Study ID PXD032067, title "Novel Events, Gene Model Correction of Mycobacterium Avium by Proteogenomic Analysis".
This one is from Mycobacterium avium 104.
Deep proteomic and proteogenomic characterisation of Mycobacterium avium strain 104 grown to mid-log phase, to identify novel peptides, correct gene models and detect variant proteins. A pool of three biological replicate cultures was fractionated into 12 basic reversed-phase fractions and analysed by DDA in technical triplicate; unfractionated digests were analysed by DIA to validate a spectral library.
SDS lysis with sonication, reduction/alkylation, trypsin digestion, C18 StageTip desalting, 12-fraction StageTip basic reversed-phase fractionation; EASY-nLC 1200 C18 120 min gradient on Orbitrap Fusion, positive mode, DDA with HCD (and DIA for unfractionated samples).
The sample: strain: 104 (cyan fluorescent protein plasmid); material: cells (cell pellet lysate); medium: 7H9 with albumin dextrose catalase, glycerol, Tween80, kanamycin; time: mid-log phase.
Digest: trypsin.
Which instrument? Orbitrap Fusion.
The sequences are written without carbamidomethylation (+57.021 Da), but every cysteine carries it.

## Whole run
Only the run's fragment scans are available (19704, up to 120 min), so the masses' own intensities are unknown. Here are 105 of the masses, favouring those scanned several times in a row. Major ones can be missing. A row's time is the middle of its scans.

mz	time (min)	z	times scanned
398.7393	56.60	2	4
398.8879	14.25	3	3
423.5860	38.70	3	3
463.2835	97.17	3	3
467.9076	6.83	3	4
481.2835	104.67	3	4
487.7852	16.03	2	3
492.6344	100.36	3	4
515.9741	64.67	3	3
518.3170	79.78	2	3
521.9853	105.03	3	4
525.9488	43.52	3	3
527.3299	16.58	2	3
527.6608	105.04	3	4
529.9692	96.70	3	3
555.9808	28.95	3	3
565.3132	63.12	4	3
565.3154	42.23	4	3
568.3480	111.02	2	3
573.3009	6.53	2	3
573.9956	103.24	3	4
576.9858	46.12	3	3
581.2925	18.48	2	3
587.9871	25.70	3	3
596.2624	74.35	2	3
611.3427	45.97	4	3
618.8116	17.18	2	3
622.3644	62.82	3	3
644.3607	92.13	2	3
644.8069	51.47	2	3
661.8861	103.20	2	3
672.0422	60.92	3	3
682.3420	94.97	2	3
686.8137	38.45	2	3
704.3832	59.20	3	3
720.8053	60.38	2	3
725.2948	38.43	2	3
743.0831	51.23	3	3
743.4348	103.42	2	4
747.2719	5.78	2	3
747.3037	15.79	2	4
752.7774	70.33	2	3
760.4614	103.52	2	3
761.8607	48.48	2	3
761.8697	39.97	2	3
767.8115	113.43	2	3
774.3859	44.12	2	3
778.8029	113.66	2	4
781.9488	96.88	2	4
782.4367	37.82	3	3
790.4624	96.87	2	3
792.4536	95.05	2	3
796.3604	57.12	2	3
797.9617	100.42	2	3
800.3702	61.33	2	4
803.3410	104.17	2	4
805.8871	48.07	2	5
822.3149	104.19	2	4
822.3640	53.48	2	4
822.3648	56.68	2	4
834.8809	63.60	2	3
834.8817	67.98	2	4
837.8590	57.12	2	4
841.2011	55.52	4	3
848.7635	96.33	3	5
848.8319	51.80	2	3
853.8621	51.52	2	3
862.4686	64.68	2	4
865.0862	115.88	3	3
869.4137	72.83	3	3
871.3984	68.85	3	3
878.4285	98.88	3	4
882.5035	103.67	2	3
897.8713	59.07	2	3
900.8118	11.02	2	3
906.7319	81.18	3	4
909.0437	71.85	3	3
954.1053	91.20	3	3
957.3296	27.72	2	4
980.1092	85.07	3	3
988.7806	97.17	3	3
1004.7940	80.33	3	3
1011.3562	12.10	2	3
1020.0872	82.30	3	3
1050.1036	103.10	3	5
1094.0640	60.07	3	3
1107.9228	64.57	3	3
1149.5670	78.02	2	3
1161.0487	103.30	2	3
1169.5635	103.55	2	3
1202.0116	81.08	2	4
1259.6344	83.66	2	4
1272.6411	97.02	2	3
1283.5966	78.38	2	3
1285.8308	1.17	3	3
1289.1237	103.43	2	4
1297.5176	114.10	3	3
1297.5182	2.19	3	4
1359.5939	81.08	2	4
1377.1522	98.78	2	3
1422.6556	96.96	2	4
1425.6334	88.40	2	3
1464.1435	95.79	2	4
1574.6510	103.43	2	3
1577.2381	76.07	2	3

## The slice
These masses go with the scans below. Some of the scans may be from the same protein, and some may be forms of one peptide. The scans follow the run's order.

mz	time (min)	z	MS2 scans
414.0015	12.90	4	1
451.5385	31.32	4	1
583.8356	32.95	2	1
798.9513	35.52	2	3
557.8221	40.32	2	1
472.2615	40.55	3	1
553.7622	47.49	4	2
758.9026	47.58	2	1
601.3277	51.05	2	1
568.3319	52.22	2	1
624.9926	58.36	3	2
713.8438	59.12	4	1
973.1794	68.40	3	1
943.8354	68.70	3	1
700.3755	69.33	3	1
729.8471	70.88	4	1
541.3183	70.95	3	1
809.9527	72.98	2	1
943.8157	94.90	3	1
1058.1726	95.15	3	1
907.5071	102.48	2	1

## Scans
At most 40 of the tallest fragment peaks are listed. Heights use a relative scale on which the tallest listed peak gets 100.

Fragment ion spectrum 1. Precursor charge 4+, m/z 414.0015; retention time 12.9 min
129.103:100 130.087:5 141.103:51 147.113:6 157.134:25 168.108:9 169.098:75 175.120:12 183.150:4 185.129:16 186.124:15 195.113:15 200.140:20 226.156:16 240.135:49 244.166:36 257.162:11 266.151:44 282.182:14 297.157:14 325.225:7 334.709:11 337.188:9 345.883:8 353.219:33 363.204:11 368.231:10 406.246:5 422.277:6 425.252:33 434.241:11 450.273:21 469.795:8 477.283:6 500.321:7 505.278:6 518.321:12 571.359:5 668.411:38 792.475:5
Interpretation: IAPAPPAPAAKPAAGKPK
Reliability: very high, 99%
Assignments:
129.103 100 y1-H2O
130.087 5 y1-NH3
141.103 51 ?
147.113 6 y1
157.134 25 a2
168.108 9 ?
169.098 75 ?
175.120 12 ?
183.150 4 ?
185.129 16 b2
186.124 15 ?
195.113 15 ?
200.140 20 ?
226.156 16 y2-H2O
240.135 49 int(APA)
244.166 36 y2
257.162 11 int(AGK)
266.151 44 int(PAP)
282.182 14 b3
297.157 14 int(PAAG)
325.225 7 a4
334.709 11 y7++
337.188 9 int(APAP)
345.883 8 y11+++
353.219 33 b4
363.204 11 int(PAPP)
368.231 10 int(PAAK)
406.246 5 ?
422.277 6 a5
425.252 33 int(PAAGK)
434.241 11 int(PAPPA)
450.273 21 b5
469.795 8 y10++
477.283 6 ?
500.321 7 y5
505.278 6 int(PPAPAA)
518.321 12 y11++
571.359 5 y6
668.411 38 y7
792.475 5 ?

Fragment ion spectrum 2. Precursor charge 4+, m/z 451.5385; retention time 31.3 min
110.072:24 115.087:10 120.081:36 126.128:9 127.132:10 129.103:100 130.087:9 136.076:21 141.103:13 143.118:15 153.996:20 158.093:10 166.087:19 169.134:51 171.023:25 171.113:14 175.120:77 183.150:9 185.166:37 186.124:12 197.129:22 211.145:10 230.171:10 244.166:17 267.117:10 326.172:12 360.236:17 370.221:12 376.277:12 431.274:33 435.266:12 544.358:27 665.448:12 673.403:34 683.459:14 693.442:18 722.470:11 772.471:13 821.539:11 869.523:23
Interpretation: LVNRPLIKPVELAGKR
Reliability: very high, 99%
Assignments:
110.072 24 ?
115.087 10 ?
120.081 36 ?
126.128 9 ?
127.132 10 ?
129.103 100 ?
130.087 9 ?
136.076 21 ?
141.103 13 ?
143.118 15 ?
153.996 20 ?
158.093 10 y1-NH3
166.087 19 ?
169.134 51 ?
171.023 25 ?
171.113 14 ?
175.120 77 y1
183.150 9 ?
185.166 37 a2
186.124 12 ?
197.129 22 ?
211.145 10 ?
230.171 10 ?
244.166 17 ?
267.117 10 ?
326.172 12 int(PVE)
360.236 17 y3
370.221 12 int(VNR)
376.277 12 ?
431.274 33 y4
435.266 12 y8++
544.358 27 y5
665.448 12 a6
673.403 34 y6
683.459 14 ?
693.442 18 b6
722.470 11 ?
772.471 13 y7
821.539 11 ?
869.523 23 y8

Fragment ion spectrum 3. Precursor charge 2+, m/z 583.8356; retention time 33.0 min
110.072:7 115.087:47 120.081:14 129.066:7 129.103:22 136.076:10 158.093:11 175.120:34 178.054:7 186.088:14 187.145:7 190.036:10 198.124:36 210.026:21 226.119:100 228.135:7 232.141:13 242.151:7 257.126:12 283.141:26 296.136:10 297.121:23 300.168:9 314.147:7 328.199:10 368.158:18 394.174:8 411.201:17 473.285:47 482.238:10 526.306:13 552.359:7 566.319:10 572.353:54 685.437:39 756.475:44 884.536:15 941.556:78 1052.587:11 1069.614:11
Interpretation: PQGQAIVGALGR
Reliability: very high, 99%
Assignments:
110.072 7 ?
115.087 47 ?
120.081 14 ?
129.066 7 int(GA)
129.103 22 ?
136.076 10 ?
158.093 11 y1-NH3
175.120 34 y1
178.054 7 ?
186.088 14 int(QG)
187.145 7 ?
190.036 10 ?
198.124 36 a2
210.026 21 ?
226.119 100 b2
228.135 7 int(VGA)
232.141 13 y2
242.151 7 int(GAL)
257.126 12 int(GQA)
283.141 26 b3
296.136 10 ?
297.121 23 ?
300.168 9 ?
314.147 7 int(QGQ)
328.199 10 y3-NH3
368.158 18 ?
394.174 8 b4-NH3
411.201 17 b4
473.285 47 y5
482.238 10 b5
526.306 13 ?
552.359 7 ?
566.319 10 ?
572.353 54 y6
685.437 39 y7
756.475 44 y8
884.536 15 y9
941.556 78 y10
1052.587 11 y11-NH3
1069.614 11 y11

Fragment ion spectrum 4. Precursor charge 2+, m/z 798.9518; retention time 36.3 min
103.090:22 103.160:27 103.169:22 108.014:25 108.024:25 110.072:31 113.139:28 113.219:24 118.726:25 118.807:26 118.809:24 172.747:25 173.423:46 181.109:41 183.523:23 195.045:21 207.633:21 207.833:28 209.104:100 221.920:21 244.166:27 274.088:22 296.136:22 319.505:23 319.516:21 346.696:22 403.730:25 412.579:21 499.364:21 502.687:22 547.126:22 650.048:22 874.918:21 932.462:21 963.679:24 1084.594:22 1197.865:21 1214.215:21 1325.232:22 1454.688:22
Interpretation: HASIIILTSGTTGTPK
Reliability: low, 60%
Assignments:
103.090 22 ?
103.160 27 ?
103.169 22 ?
108.014 25 ?
108.024 25 ?
110.072 31 immonium H
113.139 28 ?
113.219 24 ?
118.726 25 ?
118.807 26 ?
118.809 24 ?
172.747 25 ?
173.423 46 ?
181.109 41 a2
183.523 23 ?
195.045 21 ?
207.633 21 ?
207.833 28 ?
209.104 100 b2
221.920 21 ?
244.166 27 y2
274.088 22 ?
296.136 22 b3
319.505 23 ?
319.516 21 ?
346.696 22 ?
403.730 25 ?
412.579 21 ?
499.364 21 ?
502.687 22 ?
547.126 22 ?
650.048 22 ?
874.918 21 ?
932.462 21 ?
963.679 24 ?
1084.594 22 ?
1197.865 21 ?
1214.215 21 ?
1325.232 22 ?
1454.688 22 ?

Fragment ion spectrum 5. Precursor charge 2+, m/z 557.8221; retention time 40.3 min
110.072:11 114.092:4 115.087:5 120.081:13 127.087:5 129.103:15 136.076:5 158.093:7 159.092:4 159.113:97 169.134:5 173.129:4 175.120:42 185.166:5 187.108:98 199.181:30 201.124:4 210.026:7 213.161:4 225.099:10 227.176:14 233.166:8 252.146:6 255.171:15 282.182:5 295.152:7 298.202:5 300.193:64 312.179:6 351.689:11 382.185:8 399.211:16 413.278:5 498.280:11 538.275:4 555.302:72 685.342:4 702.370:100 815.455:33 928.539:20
Interpretation: SVLLFGVSHR
Reliability: very high, 99%
Assignments:
110.072 11 immonium H
114.092 4 ?
115.087 5 ?
120.081 13 immonium F
127.087 5 ?
129.103 15 ?
136.076 5 ?
158.093 7 y1-NH3
159.092 4 ?
159.113 97 a2
169.134 5 ?
173.129 4 ?
175.120 42 y1
185.166 5 int(VL-CO)
187.108 98 b2
199.181 30 int(LL-CO)
201.124 4 ?
210.026 7 ?
213.161 4 int(VL)
225.099 10 int(SH)
227.176 14 int(LL)
233.166 8 ?
252.146 6 ?
255.171 15 ?
282.182 5 b3-H2O
295.152 7 y2-NH3
298.202 5 ?
300.193 64 b3
312.179 6 y2
351.689 11 y6++
382.185 8 y3-NH3
399.211 16 y3
413.278 5 b4
498.280 11 y4
538.275 4 y5-NH3
555.302 72 y5
685.342 4 y6-NH3
702.370 100 y6
815.455 33 y7
928.539 20 y8

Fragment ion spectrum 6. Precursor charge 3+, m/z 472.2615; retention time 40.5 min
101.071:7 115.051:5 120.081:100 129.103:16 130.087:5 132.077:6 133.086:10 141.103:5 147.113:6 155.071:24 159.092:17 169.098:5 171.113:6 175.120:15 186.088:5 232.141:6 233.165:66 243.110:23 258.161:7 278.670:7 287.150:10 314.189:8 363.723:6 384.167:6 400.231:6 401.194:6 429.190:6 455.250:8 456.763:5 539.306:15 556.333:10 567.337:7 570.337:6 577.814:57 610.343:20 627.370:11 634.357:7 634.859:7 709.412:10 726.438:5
Interpretation: FIGGQWVAPARGR
Reliability: very high, 99%
Assignments:
101.071 7 immonium Q
115.051 5 int(GG)
120.081 100 immonium F
129.103 16 ?
130.087 5 ?
132.077 6 ?
133.086 10 ?
141.103 5 int(AP-CO)
147.113 6 ?
155.071 24 ?
159.092 17 immonium W
169.098 5 int(AP)
171.113 6 int(IG)
175.120 15 y1
186.088 5 int(GQ)
232.141 6 y2
233.165 66 a2
243.110 23 int(GGQ)
258.161 7 ?
278.670 7 y5++
287.150 10 ?
314.189 8 y6++
363.723 6 y7++
384.167 6 ?
400.231 6 ?
401.194 6 ?
429.190 6 int(GGQW)
455.250 8 ?
456.763 5 y8++
539.306 15 y5-NH3
556.333 10 y5
567.337 7 ?
570.337 6 ?
577.814 57 y11++
610.343 20 y6-NH3
627.370 11 y6
634.357 7 y12++
634.859 7 y12++ 13C
709.412 10 y7-NH3
726.438 5 y7

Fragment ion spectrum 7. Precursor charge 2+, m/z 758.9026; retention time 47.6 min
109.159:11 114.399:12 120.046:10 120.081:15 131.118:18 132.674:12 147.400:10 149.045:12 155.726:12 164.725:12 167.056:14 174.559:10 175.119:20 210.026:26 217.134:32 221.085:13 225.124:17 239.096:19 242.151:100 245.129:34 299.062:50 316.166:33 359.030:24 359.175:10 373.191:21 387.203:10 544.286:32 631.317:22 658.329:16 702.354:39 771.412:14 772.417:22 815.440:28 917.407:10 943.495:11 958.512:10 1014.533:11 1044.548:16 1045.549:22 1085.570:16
Interpretation: IQMVSSVINPGGASR isolated at M+1
Reliability: very high, 99%
Assignments:
109.159 11 ?
114.399 12 ?
120.046 10 ?
120.081 15 ?
131.118 18 ?
132.674 12 ?
147.400 10 ?
149.045 12 ?
155.726 12 ?
164.725 12 ?
167.056 14 ?
174.559 10 ?
175.119 20 y1
210.026 26 ?
217.134 32 ?
221.085 13 ?
225.124 17 b2-NH3
239.096 19 ?
242.151 100 b2
245.129 34 ?
299.062 50 ?
316.166 33 y3-NH3
359.030 24 ?
359.175 10 int(QMV)
373.191 21 b3
387.203 10 ?
544.286 32 y6
631.317 22 ?
658.329 16 y7
702.354 39 ?
771.412 14 y8
772.417 22 y8 13C
815.440 28 ?
917.407 10 ?
943.495 11 ?
958.512 10 ?
1014.533 11 ?
1044.548 16 y11
1045.549 22 y11 13C
1085.570 16 ?

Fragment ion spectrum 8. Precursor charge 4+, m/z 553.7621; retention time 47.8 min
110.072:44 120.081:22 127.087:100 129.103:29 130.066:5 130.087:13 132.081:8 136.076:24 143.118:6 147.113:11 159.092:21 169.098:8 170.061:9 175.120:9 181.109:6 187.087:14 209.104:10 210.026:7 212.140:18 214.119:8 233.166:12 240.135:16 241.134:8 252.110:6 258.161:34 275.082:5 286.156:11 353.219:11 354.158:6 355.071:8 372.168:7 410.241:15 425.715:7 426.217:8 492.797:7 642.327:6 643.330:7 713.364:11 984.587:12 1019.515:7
Interpretation: VWVNCYHAYPAHAAFGGYK isolated at M+1
Reliability: high, 90%
Assignments:
110.072 44 immonium H
120.081 22 immonium F
127.087 100 ?
129.103 29 y1-H2O
130.066 5 ?
130.087 13 y1-NH3
132.081 8 ?
136.076 24 immonium Y
143.118 6 ?
147.113 11 y1
159.092 21 immonium W
169.098 8 ?
170.061 9 ?
175.120 9 ?
181.109 6 ?
187.087 14 ?
209.104 10 ?
210.026 7 ?
212.140 18 ?
214.119 8 ?
233.166 12 ?
240.135 16 ?
241.134 8 ?
252.110 6 ?
258.161 34 a2
275.082 5 ?
286.156 11 b2
353.219 11 ?
354.158 6 ?
355.071 8 ?
372.168 7 int(YHA)
410.241 15 ?
425.715 7 y8++
426.217 8 y8++ 13C
492.797 7 ?
642.327 6 y6
643.330 7 y6 13C
713.364 11 y7
984.587 12 ?
1019.515 7 ?

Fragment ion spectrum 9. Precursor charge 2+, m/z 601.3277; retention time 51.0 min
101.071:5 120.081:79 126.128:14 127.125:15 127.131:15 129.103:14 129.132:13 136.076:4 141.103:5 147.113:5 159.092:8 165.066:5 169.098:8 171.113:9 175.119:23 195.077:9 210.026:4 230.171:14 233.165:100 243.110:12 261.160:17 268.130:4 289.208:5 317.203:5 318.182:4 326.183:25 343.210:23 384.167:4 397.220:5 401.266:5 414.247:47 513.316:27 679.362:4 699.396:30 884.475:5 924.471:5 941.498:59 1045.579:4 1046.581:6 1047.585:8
Relative to scan 6, the neutral mass is about 213.12 Da lighter. The peaks in common include scan 6's y1. Moved by the same mass: scan 6's y5 to 343.21 (y3 here), y6 to 414.25 (y4 here), y7 to 513.32 (y5 here).
Interpretation: FIGGQWVAPAR
Reliability: very high, 99%
Assignments:
101.071 5 immonium Q
120.081 79 immonium F
126.128 14 ?
127.125 15 ?
127.131 15 ?
129.103 14 ?
129.132 13 ?
136.076 4 ?
141.103 5 int(AP-CO)
147.113 5 ?
159.092 8 immonium W
165.066 5 ?
169.098 8 int(AP)
171.113 9 int(IG)
175.119 23 y1
195.077 9 ?
210.026 4 ?
230.171 14 ?
233.165 100 a2
243.110 12 int(GGQ)
261.160 17 b2
268.130 4 ?
289.208 5 ?
317.203 5 ?
318.182 4 b3
326.183 25 y3-NH3
343.210 23 y3
384.167 4 ?
397.220 5 y4-NH3
401.266 5 ?
414.247 47 y4
513.316 27 y5
679.362 4 ?
699.396 30 y6
884.475 5 y8
924.471 5 y9-NH3
941.498 59 y9
1045.579 4 ?
1046.581 6 ?
1047.585 8 ?

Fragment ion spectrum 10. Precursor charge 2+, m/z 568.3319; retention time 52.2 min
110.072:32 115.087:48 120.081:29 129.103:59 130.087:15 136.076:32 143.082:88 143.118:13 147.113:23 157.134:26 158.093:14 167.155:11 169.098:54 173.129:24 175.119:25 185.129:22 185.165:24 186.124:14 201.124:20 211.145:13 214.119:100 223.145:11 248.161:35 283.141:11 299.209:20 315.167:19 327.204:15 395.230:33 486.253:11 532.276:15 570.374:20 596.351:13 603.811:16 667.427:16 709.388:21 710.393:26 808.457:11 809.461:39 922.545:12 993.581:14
Interpretation: AAALVNSIFTK isolated at M+1
Reliability: very high, 99%
Assignments:
110.072 32 ?
115.087 48 a2
120.081 29 immonium F
129.103 59 y1-H2O
130.087 15 y1-NH3
136.076 32 ?
143.082 88 b2
143.118 13 ?
147.113 23 y1
157.134 26 int(AL-CO)
158.093 14 ?
167.155 11 ?
169.098 54 ?
173.129 24 int(SI-CO)
175.119 25 ?
185.129 22 int(AL)
185.165 24 ?
186.124 14 a3
201.124 20 int(SI)
211.145 13 ?
214.119 100 b3
223.145 11 ?
248.161 35 y2
283.141 11 ?
299.209 20 a4
315.167 19 int(NSI)
327.204 15 b4
395.230 33 y3
486.253 11 ?
532.276 15 ?
570.374 20 ?
596.351 13 ?
603.811 16 ?
667.427 16 ?
709.388 21 y6
710.393 26 y6 13C
808.457 11 y7
809.461 39 y7 13C
922.545 12 ?
993.581 14 ?

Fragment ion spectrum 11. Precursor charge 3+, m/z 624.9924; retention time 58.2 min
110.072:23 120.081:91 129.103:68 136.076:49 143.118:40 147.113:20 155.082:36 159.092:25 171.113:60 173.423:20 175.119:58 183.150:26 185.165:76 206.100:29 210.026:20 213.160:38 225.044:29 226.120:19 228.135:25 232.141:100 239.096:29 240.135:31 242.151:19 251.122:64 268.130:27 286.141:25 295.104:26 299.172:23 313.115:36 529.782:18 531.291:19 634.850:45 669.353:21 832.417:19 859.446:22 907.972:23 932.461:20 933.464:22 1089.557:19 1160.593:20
Interpretation: IGDGTVAVAGVTYHLADGR isolated at M+1
Reliability: moderate, 75%
Assignments:
110.072 23 immonium H
120.081 91 ?
129.103 68 ?
136.076 49 immonium Y
143.118 40 a2
147.113 20 ?
155.082 36 ?
159.092 25 ?
171.113 60 b2
173.423 20 ?
175.119 58 y1
183.150 26 ?
185.165 76 ?
206.100 29 ?
210.026 20 ?
213.160 38 ?
225.044 29 ?
226.120 19 ?
228.135 25 int(VAG)
232.141 100 y2
239.096 29 ?
240.135 31 ?
242.151 19 int(AVA)
251.122 64 ?
268.130 27 b3-H2O
286.141 25 b3
295.104 26 ?
299.172 23 int(AVAG)
313.115 36 ?
529.782 18 ?
531.291 19 y5
634.850 45 ?
669.353 21 ?
832.417 19 ?
859.446 22 ?
907.972 23 ?
932.461 20 y8
933.464 22 y8 13C
1089.557 19 ?
1160.593 20 ?

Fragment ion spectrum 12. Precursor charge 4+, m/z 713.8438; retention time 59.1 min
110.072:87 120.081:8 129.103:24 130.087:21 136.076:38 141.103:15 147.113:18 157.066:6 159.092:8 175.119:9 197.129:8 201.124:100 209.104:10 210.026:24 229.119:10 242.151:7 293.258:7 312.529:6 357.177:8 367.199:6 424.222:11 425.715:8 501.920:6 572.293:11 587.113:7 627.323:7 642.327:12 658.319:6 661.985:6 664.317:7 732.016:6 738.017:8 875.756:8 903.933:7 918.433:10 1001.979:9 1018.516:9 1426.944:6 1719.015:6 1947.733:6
Interpretation: DIQAGRVWVNCYHAYPAHAAFGGYK isolated at M+1
Reliability: high, 90%
Assignments:
110.072 87 immonium H
120.081 8 immonium F
129.103 24 y1-H2O
130.087 21 y1-NH3
136.076 38 immonium Y
141.103 15 ?
147.113 18 y1
157.066 6 ?
159.092 8 immonium W
175.119 9 ?
197.129 8 ?
201.124 100 a2
209.104 10 int(HA)
210.026 24 ?
229.119 10 b2
242.151 7 int(IQ)
293.258 7 ?
312.529 6 ?
357.177 8 b3
367.199 6 y3
424.222 11 y4
425.715 8 y8++
501.920 6 ?
572.293 11 ?
587.113 7 ?
627.323 7 ?
642.327 12 y6
658.319 6 ?
661.985 6 ?
664.317 7 ?
732.016 6 ?
738.017 8 ?
875.756 8 ?
903.933 7 ?
918.433 10 ?
1001.979 9 ?
1018.516 9 y10
1426.944 6 ?
1719.015 6 ?
1947.733 6 ?

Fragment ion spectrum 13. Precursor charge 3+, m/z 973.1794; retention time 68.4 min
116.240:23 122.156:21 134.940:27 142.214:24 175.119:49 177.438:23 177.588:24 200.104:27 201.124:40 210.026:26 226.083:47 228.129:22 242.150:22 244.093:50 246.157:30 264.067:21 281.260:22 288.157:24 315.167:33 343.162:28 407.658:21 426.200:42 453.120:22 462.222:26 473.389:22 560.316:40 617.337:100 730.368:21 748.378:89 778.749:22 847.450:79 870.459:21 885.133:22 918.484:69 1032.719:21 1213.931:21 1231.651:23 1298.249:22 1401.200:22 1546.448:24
Interpretation: SSSVTPSRPTTGTAQIGVTGLAVMGSNIAR isolated at M+1
Reliability: high, 90%
Assignments:
116.240 23 ?
122.156 21 ?
134.940 27 ?
142.214 24 ?
175.119 49 y1
177.438 23 ?
177.588 24 ?
200.104 27 int(AQ)
201.124 40 int(VT)
210.026 26 ?
226.083 47 ?
228.129 22 ?
242.150 22 int(QI)
244.093 50 b3-H2O
246.157 30 y2
264.067 21 ?
281.260 22 ?
288.157 24 int(SVT)
315.167 33 int(SNI)
343.162 28 b4-H2O
407.658 21 ?
426.200 42 ?
453.120 22 ?
462.222 26 b5
473.389 22 ?
560.316 40 y5
617.337 100 y6
730.368 21 y7-H2O
748.378 89 y7
778.749 22 ?
847.450 79 y8
870.459 21 ?
885.133 22 ?
918.484 69 y9
1032.719 21 ?
1213.931 21 ?
1231.651 23 ?
1298.249 22 ?
1401.200 22 ?
1546.448 24 ?

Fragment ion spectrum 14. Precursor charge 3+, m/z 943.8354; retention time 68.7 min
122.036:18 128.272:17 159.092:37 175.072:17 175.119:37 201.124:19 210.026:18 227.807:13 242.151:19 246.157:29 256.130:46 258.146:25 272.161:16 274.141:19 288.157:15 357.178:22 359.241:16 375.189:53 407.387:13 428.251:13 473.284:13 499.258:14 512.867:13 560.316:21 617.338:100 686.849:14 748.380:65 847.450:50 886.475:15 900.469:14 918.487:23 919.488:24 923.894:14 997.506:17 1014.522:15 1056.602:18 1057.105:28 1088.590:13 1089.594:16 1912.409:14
Interpretation: SSVTPSRPTTGTAQIGVTGLAVMGSNIAR
Reliability: very high, 99%
Assignments:
122.036 18 ?
128.272 17 ?
159.092 37 ?
175.072 17 b2
175.119 37 y1
201.124 19 int(VT)
210.026 18 ?
227.807 13 ?
242.151 19 int(QI)
246.157 29 y2
256.130 46 b3-H2O
258.146 25 int(GVT)
272.161 16 int(TGL)
274.141 19 b3
288.157 15 int(SVT)
357.178 22 b4-H2O
359.241 16 y3
375.189 53 b4
407.387 13 ?
428.251 13 ?
473.284 13 y4
499.258 14 b10-NH3++
512.867 13 ?
560.316 21 y5
617.338 100 y6
686.849 14 ?
748.380 65 y7
847.450 50 y8
886.475 15 ?
900.469 14 y9-H2O
918.487 23 y9
919.488 24 y9 13C
923.894 14 ?
997.506 17 b10-NH3
1014.522 15 b10
1056.602 18 ?
1057.105 28 ?
1088.590 13 y11
1089.594 16 y11 13C
1912.409 14 ?

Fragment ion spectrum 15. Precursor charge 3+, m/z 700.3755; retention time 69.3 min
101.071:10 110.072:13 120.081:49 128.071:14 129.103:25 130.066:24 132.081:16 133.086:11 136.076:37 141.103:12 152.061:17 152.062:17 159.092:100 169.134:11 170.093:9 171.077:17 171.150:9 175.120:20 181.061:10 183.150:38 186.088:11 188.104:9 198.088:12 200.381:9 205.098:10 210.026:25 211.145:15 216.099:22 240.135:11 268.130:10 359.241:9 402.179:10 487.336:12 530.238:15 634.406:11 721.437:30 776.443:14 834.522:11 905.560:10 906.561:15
Interpretation: QSFGQPIGSYQAISFKIAR isolated at M+1
Reliability: high, 90%
Assignments:
101.071 10 a1
110.072 13 ?
120.081 49 immonium F
128.071 14 ?
129.103 25 ?
130.066 24 ?
132.081 16 ?
133.086 11 ?
136.076 37 immonium Y
141.103 12 ?
152.061 17 ?
152.062 17 ?
159.092 100 ?
169.134 11 ?
170.093 9 ?
171.077 17 ?
171.150 9 ?
175.120 20 y1
181.061 10 ?
183.150 38 ?
186.088 11 ?
188.104 9 a2
198.088 12 b2-H2O
200.381 9 ?
205.098 10 ?
210.026 25 ?
211.145 15 ?
216.099 22 b2
240.135 11 ?
268.130 10 ?
359.241 9 y3
402.179 10 b4-H2O
487.336 12 y4
530.238 15 b5-H2O
634.406 11 y5
721.437 30 y6
776.443 14 ?
834.522 11 y7
905.560 10 y8
906.561 15 y8 13C

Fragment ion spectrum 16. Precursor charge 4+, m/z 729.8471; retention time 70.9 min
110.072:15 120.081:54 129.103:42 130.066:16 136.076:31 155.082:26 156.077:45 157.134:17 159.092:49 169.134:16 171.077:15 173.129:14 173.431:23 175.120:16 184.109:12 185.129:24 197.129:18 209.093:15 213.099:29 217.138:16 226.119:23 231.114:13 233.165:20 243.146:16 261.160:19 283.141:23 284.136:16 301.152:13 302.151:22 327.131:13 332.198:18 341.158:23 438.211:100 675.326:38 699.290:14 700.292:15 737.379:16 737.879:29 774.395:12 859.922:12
Interpretation: NKTGWDFGPAQRWTAQATSITCPGAGH isolated at M+1
Reliability: high, 90%
Assignments:
110.072 15 immonium H
120.081 54 immonium F
129.103 42 ?
130.066 16 ?
136.076 31 ?
155.082 26 int(GP)
156.077 45 y1
157.134 17 ?
159.092 49 immonium W
169.134 16 ?
171.077 15 ?
173.129 14 ?
173.431 23 ?
175.120 16 ?
184.109 12 ?
185.129 24 ?
197.129 18 ?
209.093 15 ?
213.099 29 y2
217.138 16 ?
226.119 23 b2-NH3
231.114 13 ?
233.165 20 ?
243.146 16 b2
261.160 19 ?
283.141 23 int(PGAG)
284.136 16 y3
301.152 13 int(TAQ)
302.151 22 int(FGP)
327.131 13 ?
332.198 18 ?
341.158 23 y4
438.211 100 y5
675.326 38 ?
699.290 14 y7
700.292 15 y7 13C
737.379 16 ?
737.879 29 ?
774.395 12 ?
859.922 12 ?

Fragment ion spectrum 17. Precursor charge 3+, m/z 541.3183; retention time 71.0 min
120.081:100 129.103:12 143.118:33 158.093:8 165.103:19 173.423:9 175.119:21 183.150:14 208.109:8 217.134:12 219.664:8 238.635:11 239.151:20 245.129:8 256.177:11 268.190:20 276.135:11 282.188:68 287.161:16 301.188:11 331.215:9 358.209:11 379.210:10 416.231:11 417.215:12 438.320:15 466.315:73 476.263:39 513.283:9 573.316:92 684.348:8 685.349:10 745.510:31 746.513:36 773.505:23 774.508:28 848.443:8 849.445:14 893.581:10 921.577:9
Interpretation: VRPIPPIFQPPFGR isolated at M+1
Reliability: very high, 99%
Assignments:
120.081 100 immonium F
129.103 12 ?
143.118 33 ?
158.093 8 y1-NH3
165.103 19 ?
173.423 9 ?
175.119 21 y1
183.150 14 ?
208.109 8 ?
217.134 12 int(PF-CO)
219.664 8 ?
238.635 11 y4++
239.151 20 b2-NH3
245.129 8 int(PF)
256.177 11 b2
268.190 20 ?
276.135 11 int(FQ)
282.188 68 b5++
287.161 16 y5++
301.188 11 ?
331.215 9 ?
358.209 11 ?
379.210 10 y3
416.231 11 ?
417.215 12 ?
438.320 15 a4
466.315 73 b4
476.263 39 y4
513.283 9 ?
573.316 92 y5
684.348 8 y6-NH3
685.349 10 y6-NH3 13C
745.510 31 a7
746.513 36 a7 13C
773.505 23 b7
774.508 28 b7 13C
848.443 8 y7
849.445 14 y7 13C
893.581 10 ?
921.577 9 ?

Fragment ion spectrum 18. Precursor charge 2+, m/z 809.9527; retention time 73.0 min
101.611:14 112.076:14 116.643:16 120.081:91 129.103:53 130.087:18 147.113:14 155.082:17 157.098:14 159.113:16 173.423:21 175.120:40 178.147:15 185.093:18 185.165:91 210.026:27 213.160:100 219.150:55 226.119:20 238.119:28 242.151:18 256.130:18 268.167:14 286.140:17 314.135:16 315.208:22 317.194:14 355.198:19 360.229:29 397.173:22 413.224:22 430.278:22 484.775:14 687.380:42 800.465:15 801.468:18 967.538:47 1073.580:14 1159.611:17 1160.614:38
Interpretation: IVFVSGSQLGAELAAR isolated at M+1
Reliability: very high, 99%
Assignments:
101.611 14 ?
112.076 14 ?
116.643 16 ?
120.081 91 immonium F
129.103 53 ?
130.087 18 ?
147.113 14 ?
155.082 17 ?
157.098 14 ?
159.113 16 ?
173.423 21 ?
175.120 40 y1
178.147 15 ?
185.093 18 ?
185.165 91 a2
210.026 27 ?
213.160 100 b2
219.150 55 ?
226.119 20 ?
238.119 28 ?
242.151 18 int(QL)
256.130 18 ?
268.167 14 ?
286.140 17 ?
314.135 16 ?
315.208 22 ?
317.194 14 y3
355.198 19 ?
360.229 29 b3
397.173 22 ?
413.224 22 ?
430.278 22 y4
484.775 14 ?
687.380 42 y7
800.465 15 y8
801.468 18 y8 13C
967.538 47 ?
1073.580 14 ?
1159.611 17 y12
1160.614 38 y12 13C

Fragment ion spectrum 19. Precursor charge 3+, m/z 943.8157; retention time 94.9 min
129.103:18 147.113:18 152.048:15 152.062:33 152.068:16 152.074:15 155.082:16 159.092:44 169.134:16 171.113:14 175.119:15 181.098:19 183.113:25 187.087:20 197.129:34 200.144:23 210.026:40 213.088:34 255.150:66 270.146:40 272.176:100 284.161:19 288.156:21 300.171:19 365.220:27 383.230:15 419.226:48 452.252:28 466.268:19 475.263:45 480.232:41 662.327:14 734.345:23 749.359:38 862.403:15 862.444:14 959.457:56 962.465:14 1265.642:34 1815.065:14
Interpretation: WLPDLTAGRALAGFGLTEPGAGSDAGATR isolated at M+1
Reliability: low, 60%
Assignments:
129.103 18 ?
147.113 18 ?
152.048 15 ?
152.062 33 ?
152.068 16 ?
152.074 15 ?
155.082 16 ?
159.092 44 immonium W
169.134 16 ?
171.113 14 ?
175.119 15 y1
181.098 19 ?
183.113 25 ?
187.087 20 ?
197.129 34 ?
200.144 23 ?
210.026 40 ?
213.088 34 ?
255.150 66 ?
270.146 40 ?
272.176 100 a2
284.161 19 ?
288.156 21 ?
300.171 19 b2
365.220 27 ?
383.230 15 ?
419.226 48 ?
452.252 28 ?
466.268 19 ?
475.263 45 y5
480.232 41 y11++
662.327 14 ?
734.345 23 y8
749.359 38 ?
862.403 15 y10
862.444 14 ?
959.457 56 y11
962.465 14 ?
1265.642 34 ?
1815.065 14 ?

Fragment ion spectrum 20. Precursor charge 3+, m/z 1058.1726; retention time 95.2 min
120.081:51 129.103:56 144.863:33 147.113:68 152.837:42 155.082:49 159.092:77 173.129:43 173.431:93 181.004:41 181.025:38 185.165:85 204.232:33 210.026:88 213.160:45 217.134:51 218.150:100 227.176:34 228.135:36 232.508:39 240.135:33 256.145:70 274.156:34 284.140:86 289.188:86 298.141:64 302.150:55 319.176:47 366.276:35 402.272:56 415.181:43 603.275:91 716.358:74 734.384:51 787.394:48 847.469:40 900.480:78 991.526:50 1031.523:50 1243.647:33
Interpretation: VIDSYRPGCWLDSGPFGCLGSGPGYALAAK isolated at M+1
Reliability: high, 90%
Assignments:
120.081 51 immonium F
129.103 56 y1-H2O
144.863 33 ?
147.113 68 y1
152.837 42 ?
155.082 49 ?
159.092 77 immonium W
173.129 43 ?
173.431 93 ?
181.004 41 ?
181.025 38 ?
185.165 85 a2
204.232 33 ?
210.026 88 ?
213.160 45 b2
217.134 51 ?
218.150 100 y2
227.176 34 ?
228.135 36 ?
232.508 39 ?
240.135 33 ?
256.145 70 ?
274.156 34 ?
284.140 86 ?
289.188 86 y3
298.141 64 ?
302.150 55 int(GPF)
319.176 47 ?
366.276 35 ?
402.272 56 y4
415.181 43 ?
603.275 91 ?
716.358 74 ?
734.384 51 b6
787.394 48 ?
847.469 40 y9
900.480 78 ?
991.526 50 y11
1031.523 50 ?
1243.647 33 ?

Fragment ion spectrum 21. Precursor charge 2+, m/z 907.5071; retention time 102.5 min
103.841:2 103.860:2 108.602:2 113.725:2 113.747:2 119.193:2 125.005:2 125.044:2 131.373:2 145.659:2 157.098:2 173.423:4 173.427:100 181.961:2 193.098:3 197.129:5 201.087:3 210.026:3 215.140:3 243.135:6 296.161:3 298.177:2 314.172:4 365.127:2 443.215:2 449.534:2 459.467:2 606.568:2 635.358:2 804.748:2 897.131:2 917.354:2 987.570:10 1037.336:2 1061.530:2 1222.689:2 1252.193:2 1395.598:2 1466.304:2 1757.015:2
Interpretation: ELAELTGIPVVTTLMAR
Reliability: high, 90%
Assignments:
103.841 2 ?
103.860 2 ?
108.602 2 ?
113.725 2 ?
113.747 2 ?
119.193 2 ?
125.005 2 ?
125.044 2 ?
131.373 2 ?
145.659 2 ?
157.098 2 ?
173.423 4 ?
173.427 100 ?
181.961 2 ?
193.098 3 ?
197.129 5 ?
201.087 3 ?
210.026 3 ?
215.140 3 a2
243.135 6 b2
296.161 3 b3-H2O
298.177 2 ?
314.172 4 b3
365.127 2 ?
443.215 2 b4
449.534 2 ?
459.467 2 ?
606.568 2 ?
635.358 2 ?
804.748 2 ?
897.131 2 ?
917.354 2 ?
987.570 10 y9
1037.336 2 ?
1061.530 2 ?
1222.689 2 ?
1252.193 2 ?
1395.598 2 ?
1466.304 2 ?
1757.015 2 ?

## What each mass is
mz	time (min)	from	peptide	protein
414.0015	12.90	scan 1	IAPAPPAPAAKPAAGKPK	ilvB
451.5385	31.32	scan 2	LVNRPLIKPVELAGKR	Short chain dehydrogenase (A0A0H3A0Q3)
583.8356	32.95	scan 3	PQGQAIVGALGR	purS
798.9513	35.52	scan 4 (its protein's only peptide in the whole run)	HASIIILTSGTTGTPK (uncertain)	Long-chain-fatty-acid--CoA ligase FadD13 (A0A0H2ZQY9), if the peptide is right (rests on one peptide)
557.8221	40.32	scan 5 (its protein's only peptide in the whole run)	SVLLFGVSHR	hemA (rests on one peptide)
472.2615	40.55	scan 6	FIGGQWVAPARGR	Probable aldehyde dehydrogenase (A0A0H2ZWB2)
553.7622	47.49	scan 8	VWVNCYHAYPAHAAFGGYK isolated at M+1	Probable aldehyde dehydrogenase (A0A0H2ZWB2)
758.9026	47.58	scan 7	IQMVSSVINPGGASR isolated at M+1	Adenine specific DNA methylase Mod (A0A0H2ZSX9)
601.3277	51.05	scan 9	FIGGQWVAPAR	Probable aldehyde dehydrogenase (A0A0H2ZWB2)
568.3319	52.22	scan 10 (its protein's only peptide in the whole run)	AAALVNSIFTK isolated at M+1	Transcriptional regulator, TetR family protein (A0A0H2ZWE2) (rests on one peptide)
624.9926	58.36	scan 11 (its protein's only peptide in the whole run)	IGDGTVAVAGVTYHLADGR isolated at M+1 (uncertain)	Carbonic anhydrase (A0A0H2ZVC1), if the peptide is right (rests on one peptide)
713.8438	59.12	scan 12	DIQAGRVWVNCYHAYPAHAAFGGYK isolated at M+1	Probable aldehyde dehydrogenase (A0A0H2ZWB2)
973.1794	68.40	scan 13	SSSVTPSRPTTGTAQIGVTGLAVMGSNIAR isolated at M+1	gnd
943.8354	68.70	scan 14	SSVTPSRPTTGTAQIGVTGLAVMGSNIAR	gnd
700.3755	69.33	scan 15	QSFGQPIGSYQAISFKIAR isolated at M+1	Putative acyl-CoA dehydrogenase (A0A0H3A2Q9)
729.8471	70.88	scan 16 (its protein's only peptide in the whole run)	NKTGWDFGPAQRWTAQATSITCPGAGH isolated at M+1	DUF732 domain-containing protein (A0A0H2ZZJ1) (rests on one peptide)
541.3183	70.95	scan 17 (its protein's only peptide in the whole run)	VRPIPPIFQPPFGR isolated at M+1	Molecular chaperone (A0A0H3A3N5) (rests on one peptide)
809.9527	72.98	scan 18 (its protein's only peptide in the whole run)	IVFVSGSQLGAELAAR isolated at M+1	Long-chain-fatty-acid--CoA ligase FadD13 (A0A0H2ZQY9) (rests on one peptide)
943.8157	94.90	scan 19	WLPDLTAGRALAGFGLTEPGAGSDAGATR isolated at M+1 (uncertain)	Putative acyl-CoA dehydrogenase (A0A0H3A2Q9), if the peptide is right
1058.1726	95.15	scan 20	VIDSYRPGCWLDSGPFGCLGSGPGYALAAK isolated at M+1	acetolactate synthase (A0A0H2ZSR5)
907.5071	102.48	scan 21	ELAELTGIPVVTTLMAR	ilvB

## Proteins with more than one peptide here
- Scans 1 and 21: 2 peptides of Acetolactate synthase (ilvB, A0A2A3L314). These scans cover residues 18-35 and 264-280 of its 622 residues.
- Scans 6, 8, 9 and 12: 4 peptides of Probable aldehyde dehydrogenase (MAV_4691, A0A0H2ZWB2). These scans cover residues 23-35 and 449-473 of its 507 residues.
- Scans 13 and 14: 2 peptides of 6-phosphogluconate dehydrogenase, decarboxylating (gnd, A0A0H2ZUM1). These scans cover residues 7-36 of its 494 residues.